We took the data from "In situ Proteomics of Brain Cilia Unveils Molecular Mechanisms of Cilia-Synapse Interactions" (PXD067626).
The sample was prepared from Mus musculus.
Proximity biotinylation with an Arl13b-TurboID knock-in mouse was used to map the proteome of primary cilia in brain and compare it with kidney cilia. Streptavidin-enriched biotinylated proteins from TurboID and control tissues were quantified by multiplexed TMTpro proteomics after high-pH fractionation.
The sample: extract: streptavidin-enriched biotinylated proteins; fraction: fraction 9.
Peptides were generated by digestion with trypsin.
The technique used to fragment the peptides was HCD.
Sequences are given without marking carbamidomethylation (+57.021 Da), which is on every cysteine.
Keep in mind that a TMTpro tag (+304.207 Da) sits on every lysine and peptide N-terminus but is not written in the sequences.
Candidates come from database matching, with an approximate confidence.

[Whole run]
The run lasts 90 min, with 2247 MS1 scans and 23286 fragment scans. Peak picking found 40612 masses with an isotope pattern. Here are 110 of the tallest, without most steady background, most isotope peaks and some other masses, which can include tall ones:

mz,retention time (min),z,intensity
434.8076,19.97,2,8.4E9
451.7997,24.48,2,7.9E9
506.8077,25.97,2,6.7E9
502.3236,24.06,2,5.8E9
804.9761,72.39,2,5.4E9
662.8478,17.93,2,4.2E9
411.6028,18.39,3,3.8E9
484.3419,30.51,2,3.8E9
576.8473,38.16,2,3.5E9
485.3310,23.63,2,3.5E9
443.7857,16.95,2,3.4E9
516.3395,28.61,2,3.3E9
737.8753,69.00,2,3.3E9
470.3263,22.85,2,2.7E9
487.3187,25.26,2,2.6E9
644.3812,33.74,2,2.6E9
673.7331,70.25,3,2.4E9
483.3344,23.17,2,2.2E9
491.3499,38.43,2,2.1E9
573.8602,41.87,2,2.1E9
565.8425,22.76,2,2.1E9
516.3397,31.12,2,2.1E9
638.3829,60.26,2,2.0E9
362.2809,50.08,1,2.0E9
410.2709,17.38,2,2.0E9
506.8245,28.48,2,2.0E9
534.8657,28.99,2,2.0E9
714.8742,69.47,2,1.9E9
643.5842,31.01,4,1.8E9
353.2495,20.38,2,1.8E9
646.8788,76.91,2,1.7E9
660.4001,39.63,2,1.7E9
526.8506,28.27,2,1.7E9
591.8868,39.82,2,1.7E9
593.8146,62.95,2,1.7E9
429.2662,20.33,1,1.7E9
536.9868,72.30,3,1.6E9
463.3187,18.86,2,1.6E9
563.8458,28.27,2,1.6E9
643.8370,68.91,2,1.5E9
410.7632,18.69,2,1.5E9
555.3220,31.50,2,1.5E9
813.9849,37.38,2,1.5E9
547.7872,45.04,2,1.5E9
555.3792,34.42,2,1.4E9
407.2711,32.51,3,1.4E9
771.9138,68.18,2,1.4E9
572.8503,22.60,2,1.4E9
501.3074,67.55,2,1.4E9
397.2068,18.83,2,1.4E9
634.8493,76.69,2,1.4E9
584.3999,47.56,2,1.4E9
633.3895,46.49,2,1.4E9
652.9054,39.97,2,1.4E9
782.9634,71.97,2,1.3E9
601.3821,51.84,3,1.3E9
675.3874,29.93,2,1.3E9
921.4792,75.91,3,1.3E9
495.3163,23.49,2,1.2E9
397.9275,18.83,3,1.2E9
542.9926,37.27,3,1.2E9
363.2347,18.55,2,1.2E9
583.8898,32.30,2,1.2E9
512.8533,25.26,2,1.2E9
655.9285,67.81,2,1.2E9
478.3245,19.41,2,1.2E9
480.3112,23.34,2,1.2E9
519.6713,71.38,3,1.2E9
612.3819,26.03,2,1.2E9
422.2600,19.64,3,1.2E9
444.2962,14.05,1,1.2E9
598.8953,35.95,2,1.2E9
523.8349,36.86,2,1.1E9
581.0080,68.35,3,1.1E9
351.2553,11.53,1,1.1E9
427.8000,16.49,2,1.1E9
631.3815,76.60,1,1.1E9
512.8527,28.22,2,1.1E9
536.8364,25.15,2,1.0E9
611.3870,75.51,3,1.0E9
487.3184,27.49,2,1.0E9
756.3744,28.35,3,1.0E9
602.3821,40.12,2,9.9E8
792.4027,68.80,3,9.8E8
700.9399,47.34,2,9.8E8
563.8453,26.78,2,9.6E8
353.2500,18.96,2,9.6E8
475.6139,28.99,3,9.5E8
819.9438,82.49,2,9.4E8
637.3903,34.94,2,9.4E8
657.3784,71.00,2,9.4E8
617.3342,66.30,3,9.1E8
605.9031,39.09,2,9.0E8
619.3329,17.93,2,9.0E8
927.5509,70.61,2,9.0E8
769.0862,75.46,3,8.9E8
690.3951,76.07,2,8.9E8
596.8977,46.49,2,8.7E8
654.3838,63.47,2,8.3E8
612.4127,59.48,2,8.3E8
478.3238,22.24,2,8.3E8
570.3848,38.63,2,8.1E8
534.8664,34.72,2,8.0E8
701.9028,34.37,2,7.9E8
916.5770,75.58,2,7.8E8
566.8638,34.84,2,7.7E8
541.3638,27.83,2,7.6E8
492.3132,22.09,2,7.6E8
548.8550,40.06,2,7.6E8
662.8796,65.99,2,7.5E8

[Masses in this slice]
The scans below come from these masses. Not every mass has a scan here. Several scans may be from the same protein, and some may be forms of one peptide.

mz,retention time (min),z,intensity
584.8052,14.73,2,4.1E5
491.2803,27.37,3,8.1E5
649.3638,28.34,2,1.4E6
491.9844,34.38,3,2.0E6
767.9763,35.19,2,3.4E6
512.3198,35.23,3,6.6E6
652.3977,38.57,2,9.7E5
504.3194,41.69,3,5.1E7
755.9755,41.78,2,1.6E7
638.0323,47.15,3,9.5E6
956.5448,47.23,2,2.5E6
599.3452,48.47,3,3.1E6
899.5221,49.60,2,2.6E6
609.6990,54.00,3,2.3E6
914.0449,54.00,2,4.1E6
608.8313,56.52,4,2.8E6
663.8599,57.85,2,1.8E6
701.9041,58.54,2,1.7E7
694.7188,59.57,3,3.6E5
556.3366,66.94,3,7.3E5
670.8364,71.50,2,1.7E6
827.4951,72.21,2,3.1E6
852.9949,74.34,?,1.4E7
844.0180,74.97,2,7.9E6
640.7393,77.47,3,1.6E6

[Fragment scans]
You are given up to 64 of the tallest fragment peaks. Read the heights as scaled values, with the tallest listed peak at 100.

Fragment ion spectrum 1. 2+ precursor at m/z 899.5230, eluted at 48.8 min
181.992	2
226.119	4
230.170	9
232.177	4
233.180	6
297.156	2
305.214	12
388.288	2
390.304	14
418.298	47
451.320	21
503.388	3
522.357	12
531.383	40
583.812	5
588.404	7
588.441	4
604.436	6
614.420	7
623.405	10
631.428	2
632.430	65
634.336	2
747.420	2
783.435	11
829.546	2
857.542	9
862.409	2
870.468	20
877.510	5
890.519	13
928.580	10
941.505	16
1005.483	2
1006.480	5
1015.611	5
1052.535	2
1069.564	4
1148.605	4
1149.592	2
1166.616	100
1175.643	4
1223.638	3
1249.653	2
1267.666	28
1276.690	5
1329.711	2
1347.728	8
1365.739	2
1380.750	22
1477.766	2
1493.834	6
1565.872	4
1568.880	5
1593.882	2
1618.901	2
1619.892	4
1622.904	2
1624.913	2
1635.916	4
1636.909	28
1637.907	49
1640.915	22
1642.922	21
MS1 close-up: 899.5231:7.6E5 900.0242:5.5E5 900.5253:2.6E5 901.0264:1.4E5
Matched peaks: 451.320: y1 +K, 522.357: y2 +A, 623.405: y3 +T, 783.435: y4 +C, 870.468: y5 +S, 941.505: y6 +A, 1069.564: y7 +Q, 1166.616: y8 +P, 583.812: y8²⁺, 1267.666: y9 +T, 634.336: y9²⁺, 1380.750: y10 +L, 418.298: b1 +L, 531.383: b2 +L, 632.430: b3 +T, 857.542: b5 +PQ, 928.580: b6 +A, 1015.611: b7 +S, 1175.643: b8 +C, 1276.690: b9 +T, 1347.728: b10 +A, 1052.535: y7-NH3, 1148.605: y8-H2O, 1149.592: y8-NH3, 1249.653: y9-H2O, 614.420: b3-H2O, 1329.711: b10-H2O, 390.304: a1, 503.388: a2, 604.436: a3, 829.546: a5, 890.519: p-H2O²⁺, 226.119: int(PQ), 297.156: int(PQA), 305.214: tag ion
Best match: LLTPQASCTAK
Chance of being right: 99%

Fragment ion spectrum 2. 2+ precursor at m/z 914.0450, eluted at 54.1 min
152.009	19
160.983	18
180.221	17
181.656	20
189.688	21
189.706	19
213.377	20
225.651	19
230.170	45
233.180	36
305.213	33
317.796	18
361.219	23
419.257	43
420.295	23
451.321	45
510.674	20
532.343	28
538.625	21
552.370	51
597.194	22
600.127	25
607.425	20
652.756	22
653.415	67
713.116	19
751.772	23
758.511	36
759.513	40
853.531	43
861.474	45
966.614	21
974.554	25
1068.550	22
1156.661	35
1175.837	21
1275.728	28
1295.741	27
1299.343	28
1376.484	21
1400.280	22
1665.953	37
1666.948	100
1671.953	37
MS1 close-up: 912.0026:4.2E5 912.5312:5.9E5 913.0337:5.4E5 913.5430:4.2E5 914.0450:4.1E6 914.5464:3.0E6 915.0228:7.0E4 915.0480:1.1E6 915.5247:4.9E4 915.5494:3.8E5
Matched peaks: 451.321: y1 +K, 552.370: y2 +T, 653.415: y3 +T, 853.531: y5 +SI, 966.614: y6 +L, 1295.741: y9 +SNQ, 419.257: b1 +N, 532.343: b2 +I, 861.474: b5 +SNQ, 974.554: b6 +L, 1275.728: b9 +SIT, 1156.661: b8-H2O, 305.213: tag ion
Best match: NISNQLSITTK
Chance of being right: 99%

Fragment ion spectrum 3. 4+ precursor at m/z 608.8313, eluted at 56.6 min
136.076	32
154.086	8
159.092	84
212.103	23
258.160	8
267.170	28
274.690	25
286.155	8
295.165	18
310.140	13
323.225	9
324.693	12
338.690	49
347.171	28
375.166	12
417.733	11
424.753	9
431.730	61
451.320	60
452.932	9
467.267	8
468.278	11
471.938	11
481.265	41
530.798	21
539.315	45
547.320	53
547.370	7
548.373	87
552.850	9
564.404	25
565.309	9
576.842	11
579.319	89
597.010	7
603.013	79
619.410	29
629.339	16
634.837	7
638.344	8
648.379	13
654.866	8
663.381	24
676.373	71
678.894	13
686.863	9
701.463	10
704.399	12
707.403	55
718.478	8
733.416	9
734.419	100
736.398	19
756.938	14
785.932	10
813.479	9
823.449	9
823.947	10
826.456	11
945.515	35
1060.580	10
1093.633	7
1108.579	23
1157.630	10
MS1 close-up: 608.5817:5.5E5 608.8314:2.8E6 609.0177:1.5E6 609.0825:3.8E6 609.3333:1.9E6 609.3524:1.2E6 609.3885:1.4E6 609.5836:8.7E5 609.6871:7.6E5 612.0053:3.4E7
Matched peaks: 451.320: y1 +K, 564.404: y2 +L, 701.463: y3 +H, 424.753: y4²⁺ +M[Oxidation], 1157.630: y7 +PPD, 579.319: y7²⁺, 736.398: y10²⁺ +VSQ, 785.932: y11²⁺ +V, 468.278: b1 +Y, 539.315: b2 +A, 676.373: b3 +H, 338.690: b3²⁺, 431.730: b4²⁺ +W, 481.265: b5²⁺ +V, 1060.580: b6 +V, 530.798: b6²⁺, 638.344: b8²⁺ +SQ, 686.863: b9²⁺ +P, 945.515: y5-H2O, 1093.633: y7-CH4SO, 547.320: y7-CH4SO²⁺, 634.837: y8-NH3²⁺, 704.399: y10-CH4SO²⁺, 565.309: b7-H2O²⁺, 629.339: b8-H2O²⁺, 648.379: a3, 258.160: int(WV-CO), 286.155: int(WV), 310.140: int(PPD), 136.076: imm(Y), 159.092: imm(W)
Best match: YAHWVVSQPPDM[Oxidation]HLK
Chance of being right: 99%

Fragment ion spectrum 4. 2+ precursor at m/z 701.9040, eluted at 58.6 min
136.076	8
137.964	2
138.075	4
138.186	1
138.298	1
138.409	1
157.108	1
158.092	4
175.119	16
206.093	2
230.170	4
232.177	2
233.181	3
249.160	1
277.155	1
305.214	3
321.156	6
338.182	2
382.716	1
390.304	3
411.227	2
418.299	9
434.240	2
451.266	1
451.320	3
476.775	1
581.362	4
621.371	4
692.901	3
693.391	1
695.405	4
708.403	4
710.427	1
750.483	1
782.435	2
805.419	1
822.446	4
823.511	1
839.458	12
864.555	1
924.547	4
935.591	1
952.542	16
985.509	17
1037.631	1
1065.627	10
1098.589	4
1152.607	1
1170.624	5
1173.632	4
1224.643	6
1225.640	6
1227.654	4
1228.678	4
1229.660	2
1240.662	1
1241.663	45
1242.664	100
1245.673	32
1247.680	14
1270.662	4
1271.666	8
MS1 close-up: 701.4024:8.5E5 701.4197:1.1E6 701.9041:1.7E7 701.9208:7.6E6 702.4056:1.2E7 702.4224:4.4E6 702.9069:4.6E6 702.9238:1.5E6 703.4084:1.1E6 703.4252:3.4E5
Matched peaks: 175.119: y1 +R, 338.182: y2 +Y, 451.266: y3 +L, 621.371: y5 +GL, 708.403: y6 +S, 822.446: y7 +N, 985.509: y8 +Y, 418.299: b1 +L, 581.362: b2 +Y, 695.405: b3 +N, 782.435: b4 +S, 839.458: b5 +G, 952.542: b6 +L, 1065.627: b7 +L, 157.108: y1-H2O, 158.092: y1-NH3, 321.156: y2-NH3, 434.240: y3-NH3, 805.419: y7-NH3, 390.304: a1, 924.547: a6, 1037.631: a7, 692.901: p-H2O²⁺, 693.391: p-NH3²⁺, 136.076: imm(Y), 305.214: tag ion
Best match: LYNSGLLYR
Chance of being right: 99%

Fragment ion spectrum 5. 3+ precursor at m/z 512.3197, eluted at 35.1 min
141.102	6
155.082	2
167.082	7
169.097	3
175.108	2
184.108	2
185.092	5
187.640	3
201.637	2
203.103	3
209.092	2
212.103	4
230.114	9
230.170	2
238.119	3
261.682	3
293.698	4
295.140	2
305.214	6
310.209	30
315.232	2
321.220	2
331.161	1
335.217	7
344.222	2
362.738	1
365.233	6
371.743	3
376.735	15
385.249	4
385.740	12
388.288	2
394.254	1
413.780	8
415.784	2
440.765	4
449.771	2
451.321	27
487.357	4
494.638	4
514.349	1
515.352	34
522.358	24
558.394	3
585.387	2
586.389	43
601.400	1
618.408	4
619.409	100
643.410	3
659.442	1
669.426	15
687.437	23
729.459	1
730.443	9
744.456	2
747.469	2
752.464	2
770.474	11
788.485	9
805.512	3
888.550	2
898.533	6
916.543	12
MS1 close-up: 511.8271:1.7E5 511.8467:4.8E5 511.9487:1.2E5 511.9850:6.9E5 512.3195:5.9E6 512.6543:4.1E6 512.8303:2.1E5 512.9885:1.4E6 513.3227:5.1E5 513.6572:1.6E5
Matched peaks: 451.321: y1 +K, 522.358: y2 +A, 261.682: y2²⁺, 619.409: y3 +P, 310.209: y3²⁺, 747.469: y4 +Q, 515.352: b2 +PL, 586.389: b3 +A, 687.437: b4 +T, 788.485: b5 +T, 916.543: b6 +Q, 601.400: y3-H2O, 729.459: y4-H2O, 730.443: y4-NH3, 669.426: b4-H2O, 770.474: b5-H2O, 898.533: b6-H2O, 487.357: a2, 558.394: a3, 659.442: a4, 888.550: a6, 141.102: int(PA-CO), 169.097: int(PA), 175.108: int(TT-CO), 185.092: int(TT-H2O), 203.103: int(TT), 212.103: int(TQ-H2O), 230.114: int(TQ), 331.161: int(TTQ), 305.214: tag ion
Best match: PLATTQPAK
Chance of being right: 99%

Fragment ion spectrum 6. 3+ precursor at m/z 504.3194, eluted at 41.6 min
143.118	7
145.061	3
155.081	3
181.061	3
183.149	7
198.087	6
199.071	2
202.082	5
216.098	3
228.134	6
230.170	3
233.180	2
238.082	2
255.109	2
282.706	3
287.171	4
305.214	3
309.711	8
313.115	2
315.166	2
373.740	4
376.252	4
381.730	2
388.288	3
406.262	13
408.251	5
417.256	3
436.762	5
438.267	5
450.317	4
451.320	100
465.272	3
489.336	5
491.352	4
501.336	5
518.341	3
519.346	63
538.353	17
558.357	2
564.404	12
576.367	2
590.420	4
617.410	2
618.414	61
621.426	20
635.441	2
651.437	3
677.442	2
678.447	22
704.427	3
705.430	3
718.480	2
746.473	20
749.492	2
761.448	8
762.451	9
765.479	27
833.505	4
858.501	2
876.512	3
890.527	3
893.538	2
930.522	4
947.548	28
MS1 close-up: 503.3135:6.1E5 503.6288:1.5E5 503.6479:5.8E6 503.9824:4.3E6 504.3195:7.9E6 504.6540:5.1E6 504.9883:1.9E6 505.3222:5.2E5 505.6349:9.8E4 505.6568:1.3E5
Matched peaks: 451.320: y1 +K, 564.404: y2 +I, 282.706: y2²⁺, 621.426: y3 +G, 678.447: y4 +G, 765.479: y5 +S, 893.538: y6 +Q, 406.262: b1 +T, 519.346: b2 +I, 618.414: b3 +V, 746.473: b4 +Q, 833.505: b5 +S, 890.527: b6 +G, 947.548: b7 +G, 876.512: y6-NH3, 438.267: y6-H2O²⁺, 501.336: b2-H2O, 930.522: b7-NH3, 491.352: a2, 590.420: a3, 718.480: a4, 145.061: int(SG), 198.087: int(QS-H2O), 202.082: int(SGG), 216.098: int(QS), 228.134: int(VQ), 315.166: int(VQS), 305.214: tag ion
Best match: TIVQSGGIK
Chance of being right: 99%

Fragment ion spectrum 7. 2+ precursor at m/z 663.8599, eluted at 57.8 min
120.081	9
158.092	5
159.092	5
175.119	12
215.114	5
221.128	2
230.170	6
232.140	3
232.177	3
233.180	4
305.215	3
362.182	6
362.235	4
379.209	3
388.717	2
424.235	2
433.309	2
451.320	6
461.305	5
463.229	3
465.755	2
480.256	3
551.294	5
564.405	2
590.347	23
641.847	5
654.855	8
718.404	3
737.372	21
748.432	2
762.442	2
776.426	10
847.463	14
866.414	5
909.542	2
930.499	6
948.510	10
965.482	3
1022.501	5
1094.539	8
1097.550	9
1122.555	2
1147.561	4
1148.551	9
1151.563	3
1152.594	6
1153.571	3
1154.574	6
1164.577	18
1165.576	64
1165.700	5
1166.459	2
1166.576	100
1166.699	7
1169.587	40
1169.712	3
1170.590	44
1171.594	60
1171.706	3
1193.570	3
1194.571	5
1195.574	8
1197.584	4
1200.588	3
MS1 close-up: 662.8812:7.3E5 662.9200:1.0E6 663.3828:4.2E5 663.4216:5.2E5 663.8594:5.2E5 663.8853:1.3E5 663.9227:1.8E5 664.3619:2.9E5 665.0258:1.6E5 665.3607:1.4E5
Matched peaks: 175.119: y1 +R, 232.140: y2 +G, 379.209: y3 +F, 480.256: y4 +T, 551.294: y5 +A, 737.372: y6 +W, 866.414: y7 +E, 965.482: y8 +V, 362.235: b1 +G, 461.305: b2 +V, 590.347: b3 +E, 776.426: b4 +W, 847.463: b5 +A, 948.510: b6 +T, 1152.594: b8 +FG, 158.092: y1-NH3, 215.114: y2-NH3, 362.182: y3-NH3, 463.229: y4-NH3, 930.499: b6-H2O, 433.309: a2, 748.432: a4, 654.855: p-H2O²⁺, 120.081: imm(F), 159.092: imm(W), 305.215: tag ion
Best match: GVEWATFGR
Chance of being right: 99%

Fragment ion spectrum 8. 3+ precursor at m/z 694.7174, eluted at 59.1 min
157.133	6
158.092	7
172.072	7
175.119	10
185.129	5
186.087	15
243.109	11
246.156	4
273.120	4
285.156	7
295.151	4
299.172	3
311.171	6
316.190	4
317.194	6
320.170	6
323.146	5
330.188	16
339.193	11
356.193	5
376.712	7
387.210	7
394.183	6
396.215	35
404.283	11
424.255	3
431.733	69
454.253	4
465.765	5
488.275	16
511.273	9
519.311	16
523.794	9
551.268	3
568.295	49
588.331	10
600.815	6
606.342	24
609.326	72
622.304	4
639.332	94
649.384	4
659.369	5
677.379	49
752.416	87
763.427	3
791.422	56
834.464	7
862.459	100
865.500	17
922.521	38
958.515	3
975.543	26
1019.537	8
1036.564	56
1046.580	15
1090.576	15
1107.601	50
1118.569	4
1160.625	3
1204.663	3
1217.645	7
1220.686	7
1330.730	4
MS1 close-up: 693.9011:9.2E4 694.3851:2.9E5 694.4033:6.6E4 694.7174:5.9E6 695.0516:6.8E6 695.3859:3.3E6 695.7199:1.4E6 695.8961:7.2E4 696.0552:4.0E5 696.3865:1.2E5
Matched peaks: 175.119: y1 +R, 246.156: y2 +A, 317.194: y3 +A, 454.253: y4 +H, 511.273: y5 +G, 568.295: y6 +G, 639.332: y7 +A, 320.170: y7²⁺, 752.416: y8 +I, 376.712: y8²⁺, 865.500: y9 +L, 922.521: y10 +G, 1036.564: y11 +N, 1107.601: y12 +A, 1220.686: y13 +L, 404.283: b1 +V, 519.311: b2 +D, 606.342: b3 +S, 677.379: b4 +A, 791.422: b5 +N, 862.459: b6 +A, 975.543: b7 +L, 1046.580: b8 +A, 1160.625: b9 +N, 1217.645: b10 +G, 1330.730: b11 +L, 158.092: y1-NH3, 551.268: y6-NH3, 622.304: y7-NH3, 1019.537: y11-NH3, 1090.576: y12-NH3, 588.331: b3-H2O, 659.369: b4-H2O, 958.515: b7-NH3, 649.384: a4, 763.427: a5, 834.464: a6, 157.133: int(AL-CO), 172.072: int(NG), 185.129: int(AL), 186.087: int(AN), 243.109: int(ANG), 273.120: int(SAN), 285.156: int(NGL), 299.172: int(NAL), 323.146: int(AGGH), 356.193: int(LANG)
Best match: VDSANALANGLIAGGHAAR
Chance of being right: 99%

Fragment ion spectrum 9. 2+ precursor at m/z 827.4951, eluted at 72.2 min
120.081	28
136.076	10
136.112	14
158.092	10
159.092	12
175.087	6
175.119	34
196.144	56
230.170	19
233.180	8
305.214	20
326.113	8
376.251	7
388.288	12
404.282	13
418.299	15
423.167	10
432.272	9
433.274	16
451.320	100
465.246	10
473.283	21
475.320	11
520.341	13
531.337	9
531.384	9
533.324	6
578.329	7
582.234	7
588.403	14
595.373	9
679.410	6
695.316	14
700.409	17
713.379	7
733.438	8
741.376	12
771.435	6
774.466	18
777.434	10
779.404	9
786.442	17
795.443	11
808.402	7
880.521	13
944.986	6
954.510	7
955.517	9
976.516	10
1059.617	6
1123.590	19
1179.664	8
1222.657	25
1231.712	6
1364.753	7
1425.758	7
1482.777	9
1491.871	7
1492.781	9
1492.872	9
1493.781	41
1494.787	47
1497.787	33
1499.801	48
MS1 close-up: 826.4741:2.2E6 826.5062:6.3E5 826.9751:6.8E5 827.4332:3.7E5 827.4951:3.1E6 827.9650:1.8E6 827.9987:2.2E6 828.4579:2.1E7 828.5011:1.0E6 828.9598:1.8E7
Matched peaks: 451.320: y1 +K, 595.373: y3 +SG, 880.521: y5 +WV, 1179.664: y8 +LAD, 376.251: b1 +A, 475.320: b2 +V, 588.403: b3 +L, 774.466: b5 +AD, 1059.617: b7 +WV, 159.092: imm(W), 305.214: tag ion
Best match: AVLADWVSGK
Chance of being right: 65%
Alternative assignments: another sequence or form - 35%

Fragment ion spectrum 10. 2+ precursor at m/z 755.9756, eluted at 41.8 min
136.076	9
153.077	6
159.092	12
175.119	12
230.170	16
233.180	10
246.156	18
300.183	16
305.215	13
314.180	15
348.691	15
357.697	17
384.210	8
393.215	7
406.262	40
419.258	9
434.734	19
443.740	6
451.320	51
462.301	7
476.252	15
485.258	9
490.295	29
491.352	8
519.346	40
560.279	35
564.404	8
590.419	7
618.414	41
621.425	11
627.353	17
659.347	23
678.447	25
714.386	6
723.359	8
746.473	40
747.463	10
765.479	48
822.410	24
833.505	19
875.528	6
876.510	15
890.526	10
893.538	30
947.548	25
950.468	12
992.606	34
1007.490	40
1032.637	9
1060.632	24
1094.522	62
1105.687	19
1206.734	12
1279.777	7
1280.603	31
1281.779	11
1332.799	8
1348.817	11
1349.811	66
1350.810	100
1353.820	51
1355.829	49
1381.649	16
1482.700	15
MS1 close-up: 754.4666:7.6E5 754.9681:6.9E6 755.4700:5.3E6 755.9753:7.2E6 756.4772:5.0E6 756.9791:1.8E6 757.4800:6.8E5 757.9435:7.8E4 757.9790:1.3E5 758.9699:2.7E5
Same neutral mass as scan 6, at another charge and at about the same time. Shared peaks include scan 6's b6, b7, y1, y2, y3, y4, y5 and y6.
Matched peaks: 451.320: y1 +K, 564.404: y2 +I, 621.425: y3 +G, 678.447: y4 +G, 765.479: y5 +S, 893.538: y6 +Q, 992.606: y7 +V, 1105.687: y8 +I, 406.262: b1 +T, 519.346: b2 +I, 618.414: b3 +V, 746.473: b4 +Q, 833.505: b5 +S, 890.526: b6 +G, 947.548: b7 +G, 1060.632: b8 +I, 875.528: y6-H2O, 876.510: y6-NH3, 491.352: a2, 590.419: a3, 1032.637: a8, 747.463: p-NH3²⁺, 305.215: tag ion
Best match: TIVQSGGIK
Chance of being right: 99%

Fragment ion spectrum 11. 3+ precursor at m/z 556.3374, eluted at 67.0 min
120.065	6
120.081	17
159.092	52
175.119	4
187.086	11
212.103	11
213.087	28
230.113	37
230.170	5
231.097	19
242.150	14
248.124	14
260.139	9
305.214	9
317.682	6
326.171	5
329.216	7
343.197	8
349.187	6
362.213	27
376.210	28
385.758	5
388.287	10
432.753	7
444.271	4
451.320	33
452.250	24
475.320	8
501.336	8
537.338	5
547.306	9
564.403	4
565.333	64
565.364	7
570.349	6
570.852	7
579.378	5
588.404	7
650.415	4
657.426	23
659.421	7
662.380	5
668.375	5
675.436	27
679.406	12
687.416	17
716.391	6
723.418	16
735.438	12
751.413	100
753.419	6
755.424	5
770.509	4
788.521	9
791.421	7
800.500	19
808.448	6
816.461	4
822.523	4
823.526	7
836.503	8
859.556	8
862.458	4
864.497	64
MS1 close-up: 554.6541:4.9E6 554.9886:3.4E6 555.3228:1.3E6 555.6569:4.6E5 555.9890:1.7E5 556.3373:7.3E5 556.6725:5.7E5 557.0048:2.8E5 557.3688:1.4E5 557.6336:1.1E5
Matched peaks: 451.320: y1 +K, 565.364: y2 +N, 679.406: y3 +N, 808.448: y4 +E, 475.320: b2 +GL, 588.404: b3 +L, 675.436: b4 +S, 788.521: b5 +L, 859.556: b6 +A, 662.380: y3-NH3, 791.421: y4-NH3, 862.458: y5-NH3, 657.426: b4-H2O, 770.509: b5-H2O, 305.214: tag ion
Best match: GLLSLAENNK
Chance of being right: 99%

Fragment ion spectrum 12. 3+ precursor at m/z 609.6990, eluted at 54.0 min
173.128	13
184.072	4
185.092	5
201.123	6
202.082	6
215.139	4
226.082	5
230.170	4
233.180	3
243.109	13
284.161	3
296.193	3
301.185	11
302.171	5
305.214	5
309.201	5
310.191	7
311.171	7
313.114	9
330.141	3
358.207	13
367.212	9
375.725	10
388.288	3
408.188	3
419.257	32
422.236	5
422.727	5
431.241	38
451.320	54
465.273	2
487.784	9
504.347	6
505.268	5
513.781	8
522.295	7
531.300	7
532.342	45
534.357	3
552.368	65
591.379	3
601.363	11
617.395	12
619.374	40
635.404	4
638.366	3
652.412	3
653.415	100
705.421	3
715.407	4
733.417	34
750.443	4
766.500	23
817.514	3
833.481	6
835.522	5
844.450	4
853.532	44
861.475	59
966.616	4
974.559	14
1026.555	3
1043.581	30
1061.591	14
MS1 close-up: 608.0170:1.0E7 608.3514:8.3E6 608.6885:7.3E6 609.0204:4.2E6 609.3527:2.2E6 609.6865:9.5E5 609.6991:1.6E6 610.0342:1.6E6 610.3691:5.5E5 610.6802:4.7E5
The same neutral mass as scan 2, at another charge and at about the same time. Recurring here: scan 2's b2, b5, b6, y1, y2, y3, y5 and y6.
Matched peaks: 451.320: y1 +K, 552.368: y2 +T, 653.415: y3 +T, 766.500: y4 +I, 853.532: y5 +S, 966.616: y6 +L, 419.257: b1 +N, 532.342: b2 +I, 619.374: b3 +S, 733.417: b4 +N, 861.475: b5 +Q, 974.559: b6 +L, 1061.591: b7 +S, 534.357: y2-H2O, 635.404: y3-H2O, 835.522: y5-H2O, 601.363: b3-H2O, 715.407: b4-H2O, 844.450: b5-NH3, 1043.581: b7-H2O, 504.347: a2, 591.379: a3, 705.421: a4, 833.481: a5, 173.128: int(IS-CO), 184.072: int(SN-H2O), 201.123: int(IS), 202.082: int(SN), 215.139: int(IT), 243.109: int(NQ), 284.161: int(SIT-H2O), 302.171: int(SIT), 330.141: int(SNQ), 305.214: tag ion
Best match: NISNQLSITTK
Chance of being right: 99%

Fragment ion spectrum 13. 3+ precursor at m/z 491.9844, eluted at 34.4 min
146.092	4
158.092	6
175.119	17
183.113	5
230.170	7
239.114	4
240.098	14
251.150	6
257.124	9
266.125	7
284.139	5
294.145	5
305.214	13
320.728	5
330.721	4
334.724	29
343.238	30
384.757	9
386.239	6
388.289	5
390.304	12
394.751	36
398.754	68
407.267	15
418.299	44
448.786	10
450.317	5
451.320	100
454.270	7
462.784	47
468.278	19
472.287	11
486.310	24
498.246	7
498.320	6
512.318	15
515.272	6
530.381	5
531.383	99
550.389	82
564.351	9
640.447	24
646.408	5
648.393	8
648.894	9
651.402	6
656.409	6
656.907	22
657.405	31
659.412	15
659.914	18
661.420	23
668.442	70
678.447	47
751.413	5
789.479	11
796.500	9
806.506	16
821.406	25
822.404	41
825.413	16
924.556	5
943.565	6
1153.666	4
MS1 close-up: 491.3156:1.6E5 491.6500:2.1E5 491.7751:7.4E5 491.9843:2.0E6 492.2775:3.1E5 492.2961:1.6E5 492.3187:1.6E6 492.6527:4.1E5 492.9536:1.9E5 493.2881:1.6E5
Matched peaks: 451.320: y1 +K, 550.389: y2 +V, 678.447: y3 +Q, 806.506: y4 +Q, 943.565: y5 +H, 472.287: y5²⁺, 418.299: b1 +I, 531.383: b2 +L, 668.442: b3 +H, 334.724: b3²⁺, 796.500: b4 +Q, 398.754: b4²⁺, 924.556: b5 +Q, 462.784: b5²⁺, 512.318: b6²⁺ +V, 661.420: y3-NH3, 789.479: y4-NH3, 454.270: b5-NH3²⁺, 390.304: a1, 640.447: a3, 486.310: p-NH3³⁺, 251.150: int(LH), 257.124: int(QQ), 266.125: int(HQ), 305.214: tag ion
Best match: ILHQQVK
Chance of being right: 99%

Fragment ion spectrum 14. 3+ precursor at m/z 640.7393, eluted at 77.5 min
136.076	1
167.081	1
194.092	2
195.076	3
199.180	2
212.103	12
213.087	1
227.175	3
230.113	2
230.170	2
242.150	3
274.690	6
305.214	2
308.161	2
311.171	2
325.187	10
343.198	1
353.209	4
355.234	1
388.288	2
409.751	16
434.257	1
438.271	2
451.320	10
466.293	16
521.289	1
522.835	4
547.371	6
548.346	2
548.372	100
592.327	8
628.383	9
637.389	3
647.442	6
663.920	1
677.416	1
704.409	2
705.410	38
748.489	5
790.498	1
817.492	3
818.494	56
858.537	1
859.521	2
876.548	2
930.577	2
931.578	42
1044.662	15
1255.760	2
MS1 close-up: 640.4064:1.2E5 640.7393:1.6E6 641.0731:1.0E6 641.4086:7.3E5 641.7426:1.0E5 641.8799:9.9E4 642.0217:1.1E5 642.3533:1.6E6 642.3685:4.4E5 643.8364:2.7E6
Matched peaks: 451.320: y1 +K, 548.372: y2 +P, 274.690: y2²⁺, 647.442: y3 +V, 748.489: y4 +T, 876.548: y5 +Q, 434.257: b1 +E, 521.289: b2 +S, 592.327: b3 +A, 705.410: b4 +L, 818.494: b5 +I, 931.578: b6 +L, 1044.662: b7 +L, 858.537: y5-H2O, 859.521: y5-NH3, 1255.760: b9-H2O, 677.416: a4, 790.498: a5, 199.180: int(LI-CO), 212.103: int(QT-H2O), 227.175: int(LI), 230.113: int(QT), 242.150: int(LQ), 325.187: int(LQT-H2O), 343.198: int(LQT), 355.234: int(LLQ), 305.214: tag ion
Best match: ESALILLQTVPK
Chance of being right: 99%

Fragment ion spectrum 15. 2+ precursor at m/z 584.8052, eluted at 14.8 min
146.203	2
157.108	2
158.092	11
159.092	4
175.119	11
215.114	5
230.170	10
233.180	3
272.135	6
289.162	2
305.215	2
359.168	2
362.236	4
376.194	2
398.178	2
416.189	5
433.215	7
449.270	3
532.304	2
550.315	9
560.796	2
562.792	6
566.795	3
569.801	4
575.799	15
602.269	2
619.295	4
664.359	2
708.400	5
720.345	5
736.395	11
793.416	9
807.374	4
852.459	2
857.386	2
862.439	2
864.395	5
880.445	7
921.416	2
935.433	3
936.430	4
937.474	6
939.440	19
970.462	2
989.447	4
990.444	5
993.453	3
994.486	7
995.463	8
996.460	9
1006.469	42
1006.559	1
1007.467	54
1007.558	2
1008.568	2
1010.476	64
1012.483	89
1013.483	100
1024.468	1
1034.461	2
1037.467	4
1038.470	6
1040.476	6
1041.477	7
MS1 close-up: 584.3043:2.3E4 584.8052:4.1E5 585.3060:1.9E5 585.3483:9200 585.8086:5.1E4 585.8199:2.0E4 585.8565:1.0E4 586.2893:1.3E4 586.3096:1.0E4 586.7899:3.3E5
Matched peaks: 175.119: y1 +R, 289.162: y3 +GG, 376.194: y4 +S, 433.215: y5 +G, 619.295: y6 +W, 720.345: y7 +T, 807.374: y8 +S, 362.236: b1 +G, 449.270: b2 +S, 550.315: b3 +T, 736.395: b4 +W, 793.416: b5 +G, 880.445: b6 +S, 937.474: b7 +G, 994.486: b8 +G, 157.108: y1-H2O, 158.092: y1-NH3, 215.114: y2-NH3, 272.135: y3-NH3, 359.168: y4-NH3, 416.189: y5-NH3, 602.269: y6-NH3, 532.304: b3-H2O, 862.439: b6-H2O, 708.400: a4, 852.459: a6, 575.799: p-H2O²⁺, 159.092: imm(W), 305.215: tag ion
Best match: GSTWGSGGR
Chance of being right: 99%

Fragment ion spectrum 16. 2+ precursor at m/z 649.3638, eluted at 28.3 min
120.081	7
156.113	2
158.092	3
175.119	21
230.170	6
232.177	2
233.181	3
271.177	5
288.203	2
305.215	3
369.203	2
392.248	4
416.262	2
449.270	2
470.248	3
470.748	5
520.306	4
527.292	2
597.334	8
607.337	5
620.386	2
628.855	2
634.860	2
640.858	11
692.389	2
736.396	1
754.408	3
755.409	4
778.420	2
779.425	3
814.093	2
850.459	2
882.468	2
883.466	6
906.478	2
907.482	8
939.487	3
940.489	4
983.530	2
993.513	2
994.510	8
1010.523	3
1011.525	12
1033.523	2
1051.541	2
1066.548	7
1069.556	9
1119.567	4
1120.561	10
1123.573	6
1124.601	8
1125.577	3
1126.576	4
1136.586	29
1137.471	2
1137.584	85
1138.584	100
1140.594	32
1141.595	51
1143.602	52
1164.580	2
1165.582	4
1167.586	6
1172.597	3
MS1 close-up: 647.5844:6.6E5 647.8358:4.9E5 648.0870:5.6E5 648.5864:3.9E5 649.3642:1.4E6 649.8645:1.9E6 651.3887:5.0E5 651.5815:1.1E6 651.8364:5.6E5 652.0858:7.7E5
Matched peaks: 175.119: y1 +R, 288.203: y2 +L, 416.262: y4 +GA, 778.420: y7 +SFQ, 906.478: y9 +GA, 392.248: b1 +S, 449.270: b2 +G, 520.306: b3 +A, 607.337: b4 +S, 754.408: b5 +F, 882.468: b6 +Q, 939.487: b7 +G, 1010.523: b8 +A, 158.092: y1-NH3, 271.177: y2-NH3, 527.292: y5-NH3, 736.396: b5-H2O, 120.081: imm(F), 305.215: tag ion
Best match: SGASFQGALR
Chance of being right: 90%

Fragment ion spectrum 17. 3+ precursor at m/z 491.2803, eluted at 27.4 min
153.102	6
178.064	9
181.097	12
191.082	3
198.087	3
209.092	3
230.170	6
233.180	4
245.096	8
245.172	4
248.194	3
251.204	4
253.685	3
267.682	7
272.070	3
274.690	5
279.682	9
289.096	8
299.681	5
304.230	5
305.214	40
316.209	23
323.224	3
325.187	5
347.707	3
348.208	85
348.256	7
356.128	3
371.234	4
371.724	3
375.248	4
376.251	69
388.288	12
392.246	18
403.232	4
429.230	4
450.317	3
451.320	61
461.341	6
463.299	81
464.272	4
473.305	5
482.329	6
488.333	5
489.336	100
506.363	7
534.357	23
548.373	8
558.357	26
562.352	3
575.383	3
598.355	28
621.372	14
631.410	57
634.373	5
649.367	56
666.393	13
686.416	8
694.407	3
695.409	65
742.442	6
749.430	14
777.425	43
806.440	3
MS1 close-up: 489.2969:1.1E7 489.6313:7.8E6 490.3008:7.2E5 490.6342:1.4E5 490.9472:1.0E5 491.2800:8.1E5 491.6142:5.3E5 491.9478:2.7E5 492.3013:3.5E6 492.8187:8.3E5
Matched peaks: 451.320: y1 +K, 598.355: y2 +M[Oxidation], 299.681: y2²⁺, 695.409: y3 +P, 348.208: y3²⁺, 376.251: b1 +A, 489.336: b2 +L, 649.367: b3 +C, 777.425: b4 +Q, 534.357: y2-CH4SO, 267.682: y2-CH4SO²⁺, 631.410: y3-CH4SO, 316.209: y3-CH4SO²⁺, 806.440: y4-NH3, 348.256: a1, 461.341: a2, 621.372: a3, 749.430: a4, 245.096: int(PM[Oxidation]), 289.096: int(CQ), 305.214: tag ion
Best match: ALCQPM[Oxidation]K
Chance of being right: 98%

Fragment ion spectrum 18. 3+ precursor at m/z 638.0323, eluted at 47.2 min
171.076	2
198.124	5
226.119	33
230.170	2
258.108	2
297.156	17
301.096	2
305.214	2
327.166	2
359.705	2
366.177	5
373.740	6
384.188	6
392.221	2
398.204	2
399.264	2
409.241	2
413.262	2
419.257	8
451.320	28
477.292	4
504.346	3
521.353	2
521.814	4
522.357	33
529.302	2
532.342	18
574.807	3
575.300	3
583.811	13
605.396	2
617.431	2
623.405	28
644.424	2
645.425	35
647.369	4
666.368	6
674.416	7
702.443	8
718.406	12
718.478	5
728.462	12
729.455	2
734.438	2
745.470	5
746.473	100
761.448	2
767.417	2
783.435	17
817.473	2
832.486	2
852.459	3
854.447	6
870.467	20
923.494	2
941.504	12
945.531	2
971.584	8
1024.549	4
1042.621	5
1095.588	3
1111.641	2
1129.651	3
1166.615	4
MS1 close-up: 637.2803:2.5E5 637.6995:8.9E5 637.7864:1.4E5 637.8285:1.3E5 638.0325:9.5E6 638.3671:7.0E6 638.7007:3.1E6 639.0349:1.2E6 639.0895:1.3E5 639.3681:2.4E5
Against scan 1, the neutral mass is about 114.04 Da heavier. The peaks in common include that scan's y1, y2, y3, y4, y5, y6, y8 and y8²⁺. Moved by the same mass: that scan's b1 to 532.342 (b2 here), b2 to 645.425 (b3 here), b3 to 746.473 (b4 here), b5 to 971.584 (b6 here), b6 to 1042.621 (b7 here).
Matched peaks: 451.320: y1 +K, 522.357: y2 +A, 623.405: y3 +T, 783.435: y4 +C, 392.221: y4²⁺, 870.467: y5 +S, 941.504: y6 +A, 1166.615: y8 +PQ, 583.811: y8²⁺, 419.257: b1 +N, 532.342: b2 +L, 645.425: b3 +L, 746.473: b4 +T, 971.584: b6 +PQ, 1042.621: b7 +A, 1129.651: b8 +S, 605.396: y3-H2O, 852.459: y5-H2O, 923.494: y6-H2O, 574.807: y8-H2O²⁺, 575.300: y8-NH3²⁺, 728.462: b4-H2O, 1111.641: b8-H2O, 504.346: a2, 617.431: a3, 718.478: a4, 198.124: int(PQ-CO), 226.119: int(PQ), 297.156: int(PQA), 327.166: int(TPQ), 384.188: int(PQAS), 398.204: int(TPQA), 305.214: tag ion
Best match: NLLTPQASCTAK
Chance of being right: 99%

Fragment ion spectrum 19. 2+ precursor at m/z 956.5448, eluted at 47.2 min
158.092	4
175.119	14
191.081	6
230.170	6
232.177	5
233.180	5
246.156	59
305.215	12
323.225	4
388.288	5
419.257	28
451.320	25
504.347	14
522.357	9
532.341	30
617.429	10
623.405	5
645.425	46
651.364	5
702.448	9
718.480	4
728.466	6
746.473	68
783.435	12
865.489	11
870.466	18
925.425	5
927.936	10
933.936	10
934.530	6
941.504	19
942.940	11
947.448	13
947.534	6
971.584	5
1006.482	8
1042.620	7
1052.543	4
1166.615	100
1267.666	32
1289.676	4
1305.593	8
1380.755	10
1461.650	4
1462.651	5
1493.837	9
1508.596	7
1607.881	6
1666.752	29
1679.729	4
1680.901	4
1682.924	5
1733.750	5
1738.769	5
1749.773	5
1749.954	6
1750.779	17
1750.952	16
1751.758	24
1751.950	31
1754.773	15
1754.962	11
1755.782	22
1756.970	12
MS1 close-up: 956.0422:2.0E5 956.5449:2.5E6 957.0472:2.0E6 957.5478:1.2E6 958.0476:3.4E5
The same neutral mass as scan 18, in a different charge state and at about the same time. Recurring here: scan 18's b7, y1, y2, y3, y4, y5, y6 and y8.
Matched peaks: 451.320: y1 +K, 522.357: y2 +A, 623.405: y3 +T, 783.435: y4 +C, 870.466: y5 +S, 941.504: y6 +A, 1166.615: y8 +PQ, 1267.666: y9 +T, 1380.755: y10 +L, 1493.837: y11 +L, 419.257: b1 +N, 532.341: b2 +L, 645.425: b3 +L, 746.473: b4 +T, 971.584: b6 +PQ, 1042.620: b7 +A, 1289.676: b9 +SC, 1052.543: y7-NH3, 728.466: b4-H2O, 504.347: a2, 617.429: a3, 718.480: a4, 947.534: p-H2O²⁺, 305.215: tag ion
Best match: NLLTPQASCTAK
Chance of being right: 99%

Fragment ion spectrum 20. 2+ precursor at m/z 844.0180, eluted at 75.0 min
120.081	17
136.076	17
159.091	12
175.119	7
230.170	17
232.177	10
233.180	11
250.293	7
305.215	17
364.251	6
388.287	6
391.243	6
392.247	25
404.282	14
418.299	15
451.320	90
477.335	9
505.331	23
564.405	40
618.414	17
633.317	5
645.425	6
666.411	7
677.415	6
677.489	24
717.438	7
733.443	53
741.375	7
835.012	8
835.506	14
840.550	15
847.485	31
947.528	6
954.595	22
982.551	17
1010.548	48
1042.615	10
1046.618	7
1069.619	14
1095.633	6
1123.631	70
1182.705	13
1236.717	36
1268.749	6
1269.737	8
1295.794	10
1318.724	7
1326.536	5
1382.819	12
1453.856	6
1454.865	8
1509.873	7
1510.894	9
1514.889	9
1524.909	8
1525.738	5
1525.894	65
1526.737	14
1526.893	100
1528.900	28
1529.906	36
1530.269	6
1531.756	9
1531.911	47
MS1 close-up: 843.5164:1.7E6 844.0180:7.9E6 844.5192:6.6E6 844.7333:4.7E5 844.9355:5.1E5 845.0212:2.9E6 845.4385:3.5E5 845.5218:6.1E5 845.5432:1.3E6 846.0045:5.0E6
Matched peaks: 451.320: y1 +K, 564.405: y2 +I, 677.489: y3 +L, 840.550: y4 +Y, 954.595: y5 +N, 1069.619: y6 +D, 1182.705: y7 +L, 1295.794: y8 +L, 392.247: b1 +S, 505.331: b2 +L, 618.414: b3 +L, 733.443: b4 +D, 847.485: b5 +N, 1010.548: b6 +Y, 1123.631: b7 +L, 1236.717: b8 +I, 364.251: a1, 477.335: a2, 982.551: a6, 1095.633: a7, 835.012: p-H2O²⁺, 835.506: p-NH3²⁺, 136.076: imm(Y), 305.215: tag ion
Best match: SLLDNYLIK
Chance of being right: 99%

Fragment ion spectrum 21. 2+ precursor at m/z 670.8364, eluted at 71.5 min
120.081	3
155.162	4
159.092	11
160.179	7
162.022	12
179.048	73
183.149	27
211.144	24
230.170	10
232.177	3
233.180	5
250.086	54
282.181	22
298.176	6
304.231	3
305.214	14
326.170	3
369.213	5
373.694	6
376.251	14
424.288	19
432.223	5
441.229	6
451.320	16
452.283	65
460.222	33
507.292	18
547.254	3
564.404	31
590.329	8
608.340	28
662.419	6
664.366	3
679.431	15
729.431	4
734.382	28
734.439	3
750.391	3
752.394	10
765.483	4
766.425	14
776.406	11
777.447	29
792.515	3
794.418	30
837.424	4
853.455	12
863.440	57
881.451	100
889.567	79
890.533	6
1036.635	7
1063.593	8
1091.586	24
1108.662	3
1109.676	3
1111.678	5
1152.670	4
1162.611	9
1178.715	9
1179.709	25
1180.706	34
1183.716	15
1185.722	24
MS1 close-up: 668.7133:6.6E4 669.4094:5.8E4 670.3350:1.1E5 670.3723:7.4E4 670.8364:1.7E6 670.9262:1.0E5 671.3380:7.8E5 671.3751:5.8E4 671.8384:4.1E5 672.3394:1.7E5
Matched peaks: none made
Best match: unidentified

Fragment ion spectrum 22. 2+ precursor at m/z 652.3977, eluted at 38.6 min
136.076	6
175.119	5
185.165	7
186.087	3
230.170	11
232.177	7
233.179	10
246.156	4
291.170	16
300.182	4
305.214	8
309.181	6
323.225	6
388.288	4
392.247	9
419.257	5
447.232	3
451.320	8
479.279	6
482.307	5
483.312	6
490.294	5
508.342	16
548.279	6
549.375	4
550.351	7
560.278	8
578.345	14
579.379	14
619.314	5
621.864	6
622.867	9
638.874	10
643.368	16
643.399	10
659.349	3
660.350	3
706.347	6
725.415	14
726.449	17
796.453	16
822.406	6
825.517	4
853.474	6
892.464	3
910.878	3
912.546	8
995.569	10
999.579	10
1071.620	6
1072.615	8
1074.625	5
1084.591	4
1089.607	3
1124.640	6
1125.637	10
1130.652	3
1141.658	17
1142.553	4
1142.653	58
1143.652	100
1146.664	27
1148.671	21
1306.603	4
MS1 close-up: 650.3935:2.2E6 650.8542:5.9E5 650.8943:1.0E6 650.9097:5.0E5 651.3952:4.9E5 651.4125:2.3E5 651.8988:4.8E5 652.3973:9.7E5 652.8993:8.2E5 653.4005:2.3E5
Matched peaks: 451.320: y1 +K, 508.342: y2 +G, 579.379: y3 +A, 726.449: y4 +F, 825.517: y5 +V, 912.546: y6 +S, 392.247: b1 +S, 479.279: b2 +S, 578.345: b3 +V, 725.415: b4 +F, 796.453: b5 +A, 853.474: b6 +G, 550.351: a3, 643.399: p-H2O²⁺, 305.214: tag ion
Best match: SSVFAGK
Chance of being right: 99%

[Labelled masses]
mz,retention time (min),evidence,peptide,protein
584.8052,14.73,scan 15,GSTWGSGGR,-
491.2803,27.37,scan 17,ALCQPM[Oxidation]K,Sptbn2
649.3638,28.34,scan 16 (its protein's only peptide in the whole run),SGASFQGALR,Atp2b2 (rests on one peptide)
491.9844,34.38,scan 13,ILHQQVK,Vps39 (or a close relative)
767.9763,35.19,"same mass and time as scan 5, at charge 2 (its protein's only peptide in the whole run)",PLATTQPAK,Map4 (rests on one peptide)
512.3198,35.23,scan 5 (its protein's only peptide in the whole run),PLATTQPAK,Map4 (rests on one peptide)
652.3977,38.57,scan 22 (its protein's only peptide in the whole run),SSVFAGK,Mdn1 (rests on one peptide)
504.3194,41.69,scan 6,TIVQSGGIK,Rap1gds1
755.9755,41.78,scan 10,TIVQSGGIK,Rap1gds1
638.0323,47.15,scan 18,NLLTPQASCTAK,Rap1gds1
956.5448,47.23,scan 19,NLLTPQASCTAK,Rap1gds1
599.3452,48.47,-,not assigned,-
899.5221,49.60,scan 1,LLTPQASCTAK,Rap1gds1
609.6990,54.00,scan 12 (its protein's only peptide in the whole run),NISNQLSITTK,Scrn3 (rests on one peptide)
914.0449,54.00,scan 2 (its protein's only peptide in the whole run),NISNQLSITTK,Scrn3 (rests on one peptide)
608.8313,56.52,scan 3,YAHWVVSQPPDM[Oxidation]HLK,Tnpo2
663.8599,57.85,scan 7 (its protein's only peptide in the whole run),GVEWATFGR,Elp2 (rests on one peptide)
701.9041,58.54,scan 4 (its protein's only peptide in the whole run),LYNSGLLYR,Vars2 (rests on one peptide)
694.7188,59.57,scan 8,VDSANALANGLIAGGHAAR,Sptbn2
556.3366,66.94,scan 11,GLLSLAENNK,Tatdn1
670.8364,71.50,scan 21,not assigned,-
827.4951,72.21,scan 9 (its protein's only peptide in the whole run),AVLADWVSGK (uncertain),"Gnl3l, if the peptide is right (rests on one peptide)"
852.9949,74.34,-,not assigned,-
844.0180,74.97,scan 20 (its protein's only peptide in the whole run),SLLDNYLIK,Ywhag (rests on one peptide)
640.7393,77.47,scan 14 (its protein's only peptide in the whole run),ESALILLQTVPK,Slc30a1 (rests on one peptide)

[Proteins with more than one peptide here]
- Scans 1, 6, 10, 18 and 19: 3 peptides of Rap1 GTPase-GDP dissociation stimulator 1 (Rap1gds1, E9Q912). These scans cover residues 56-67 and 485-493 of its 607 residues.
- Scans 8 and 17: 2 peptides of Spectrin beta chain (Sptbn2, Q68FG2). These scans cover residues 1472-1478 and 1751-1769 of its 2388 residues.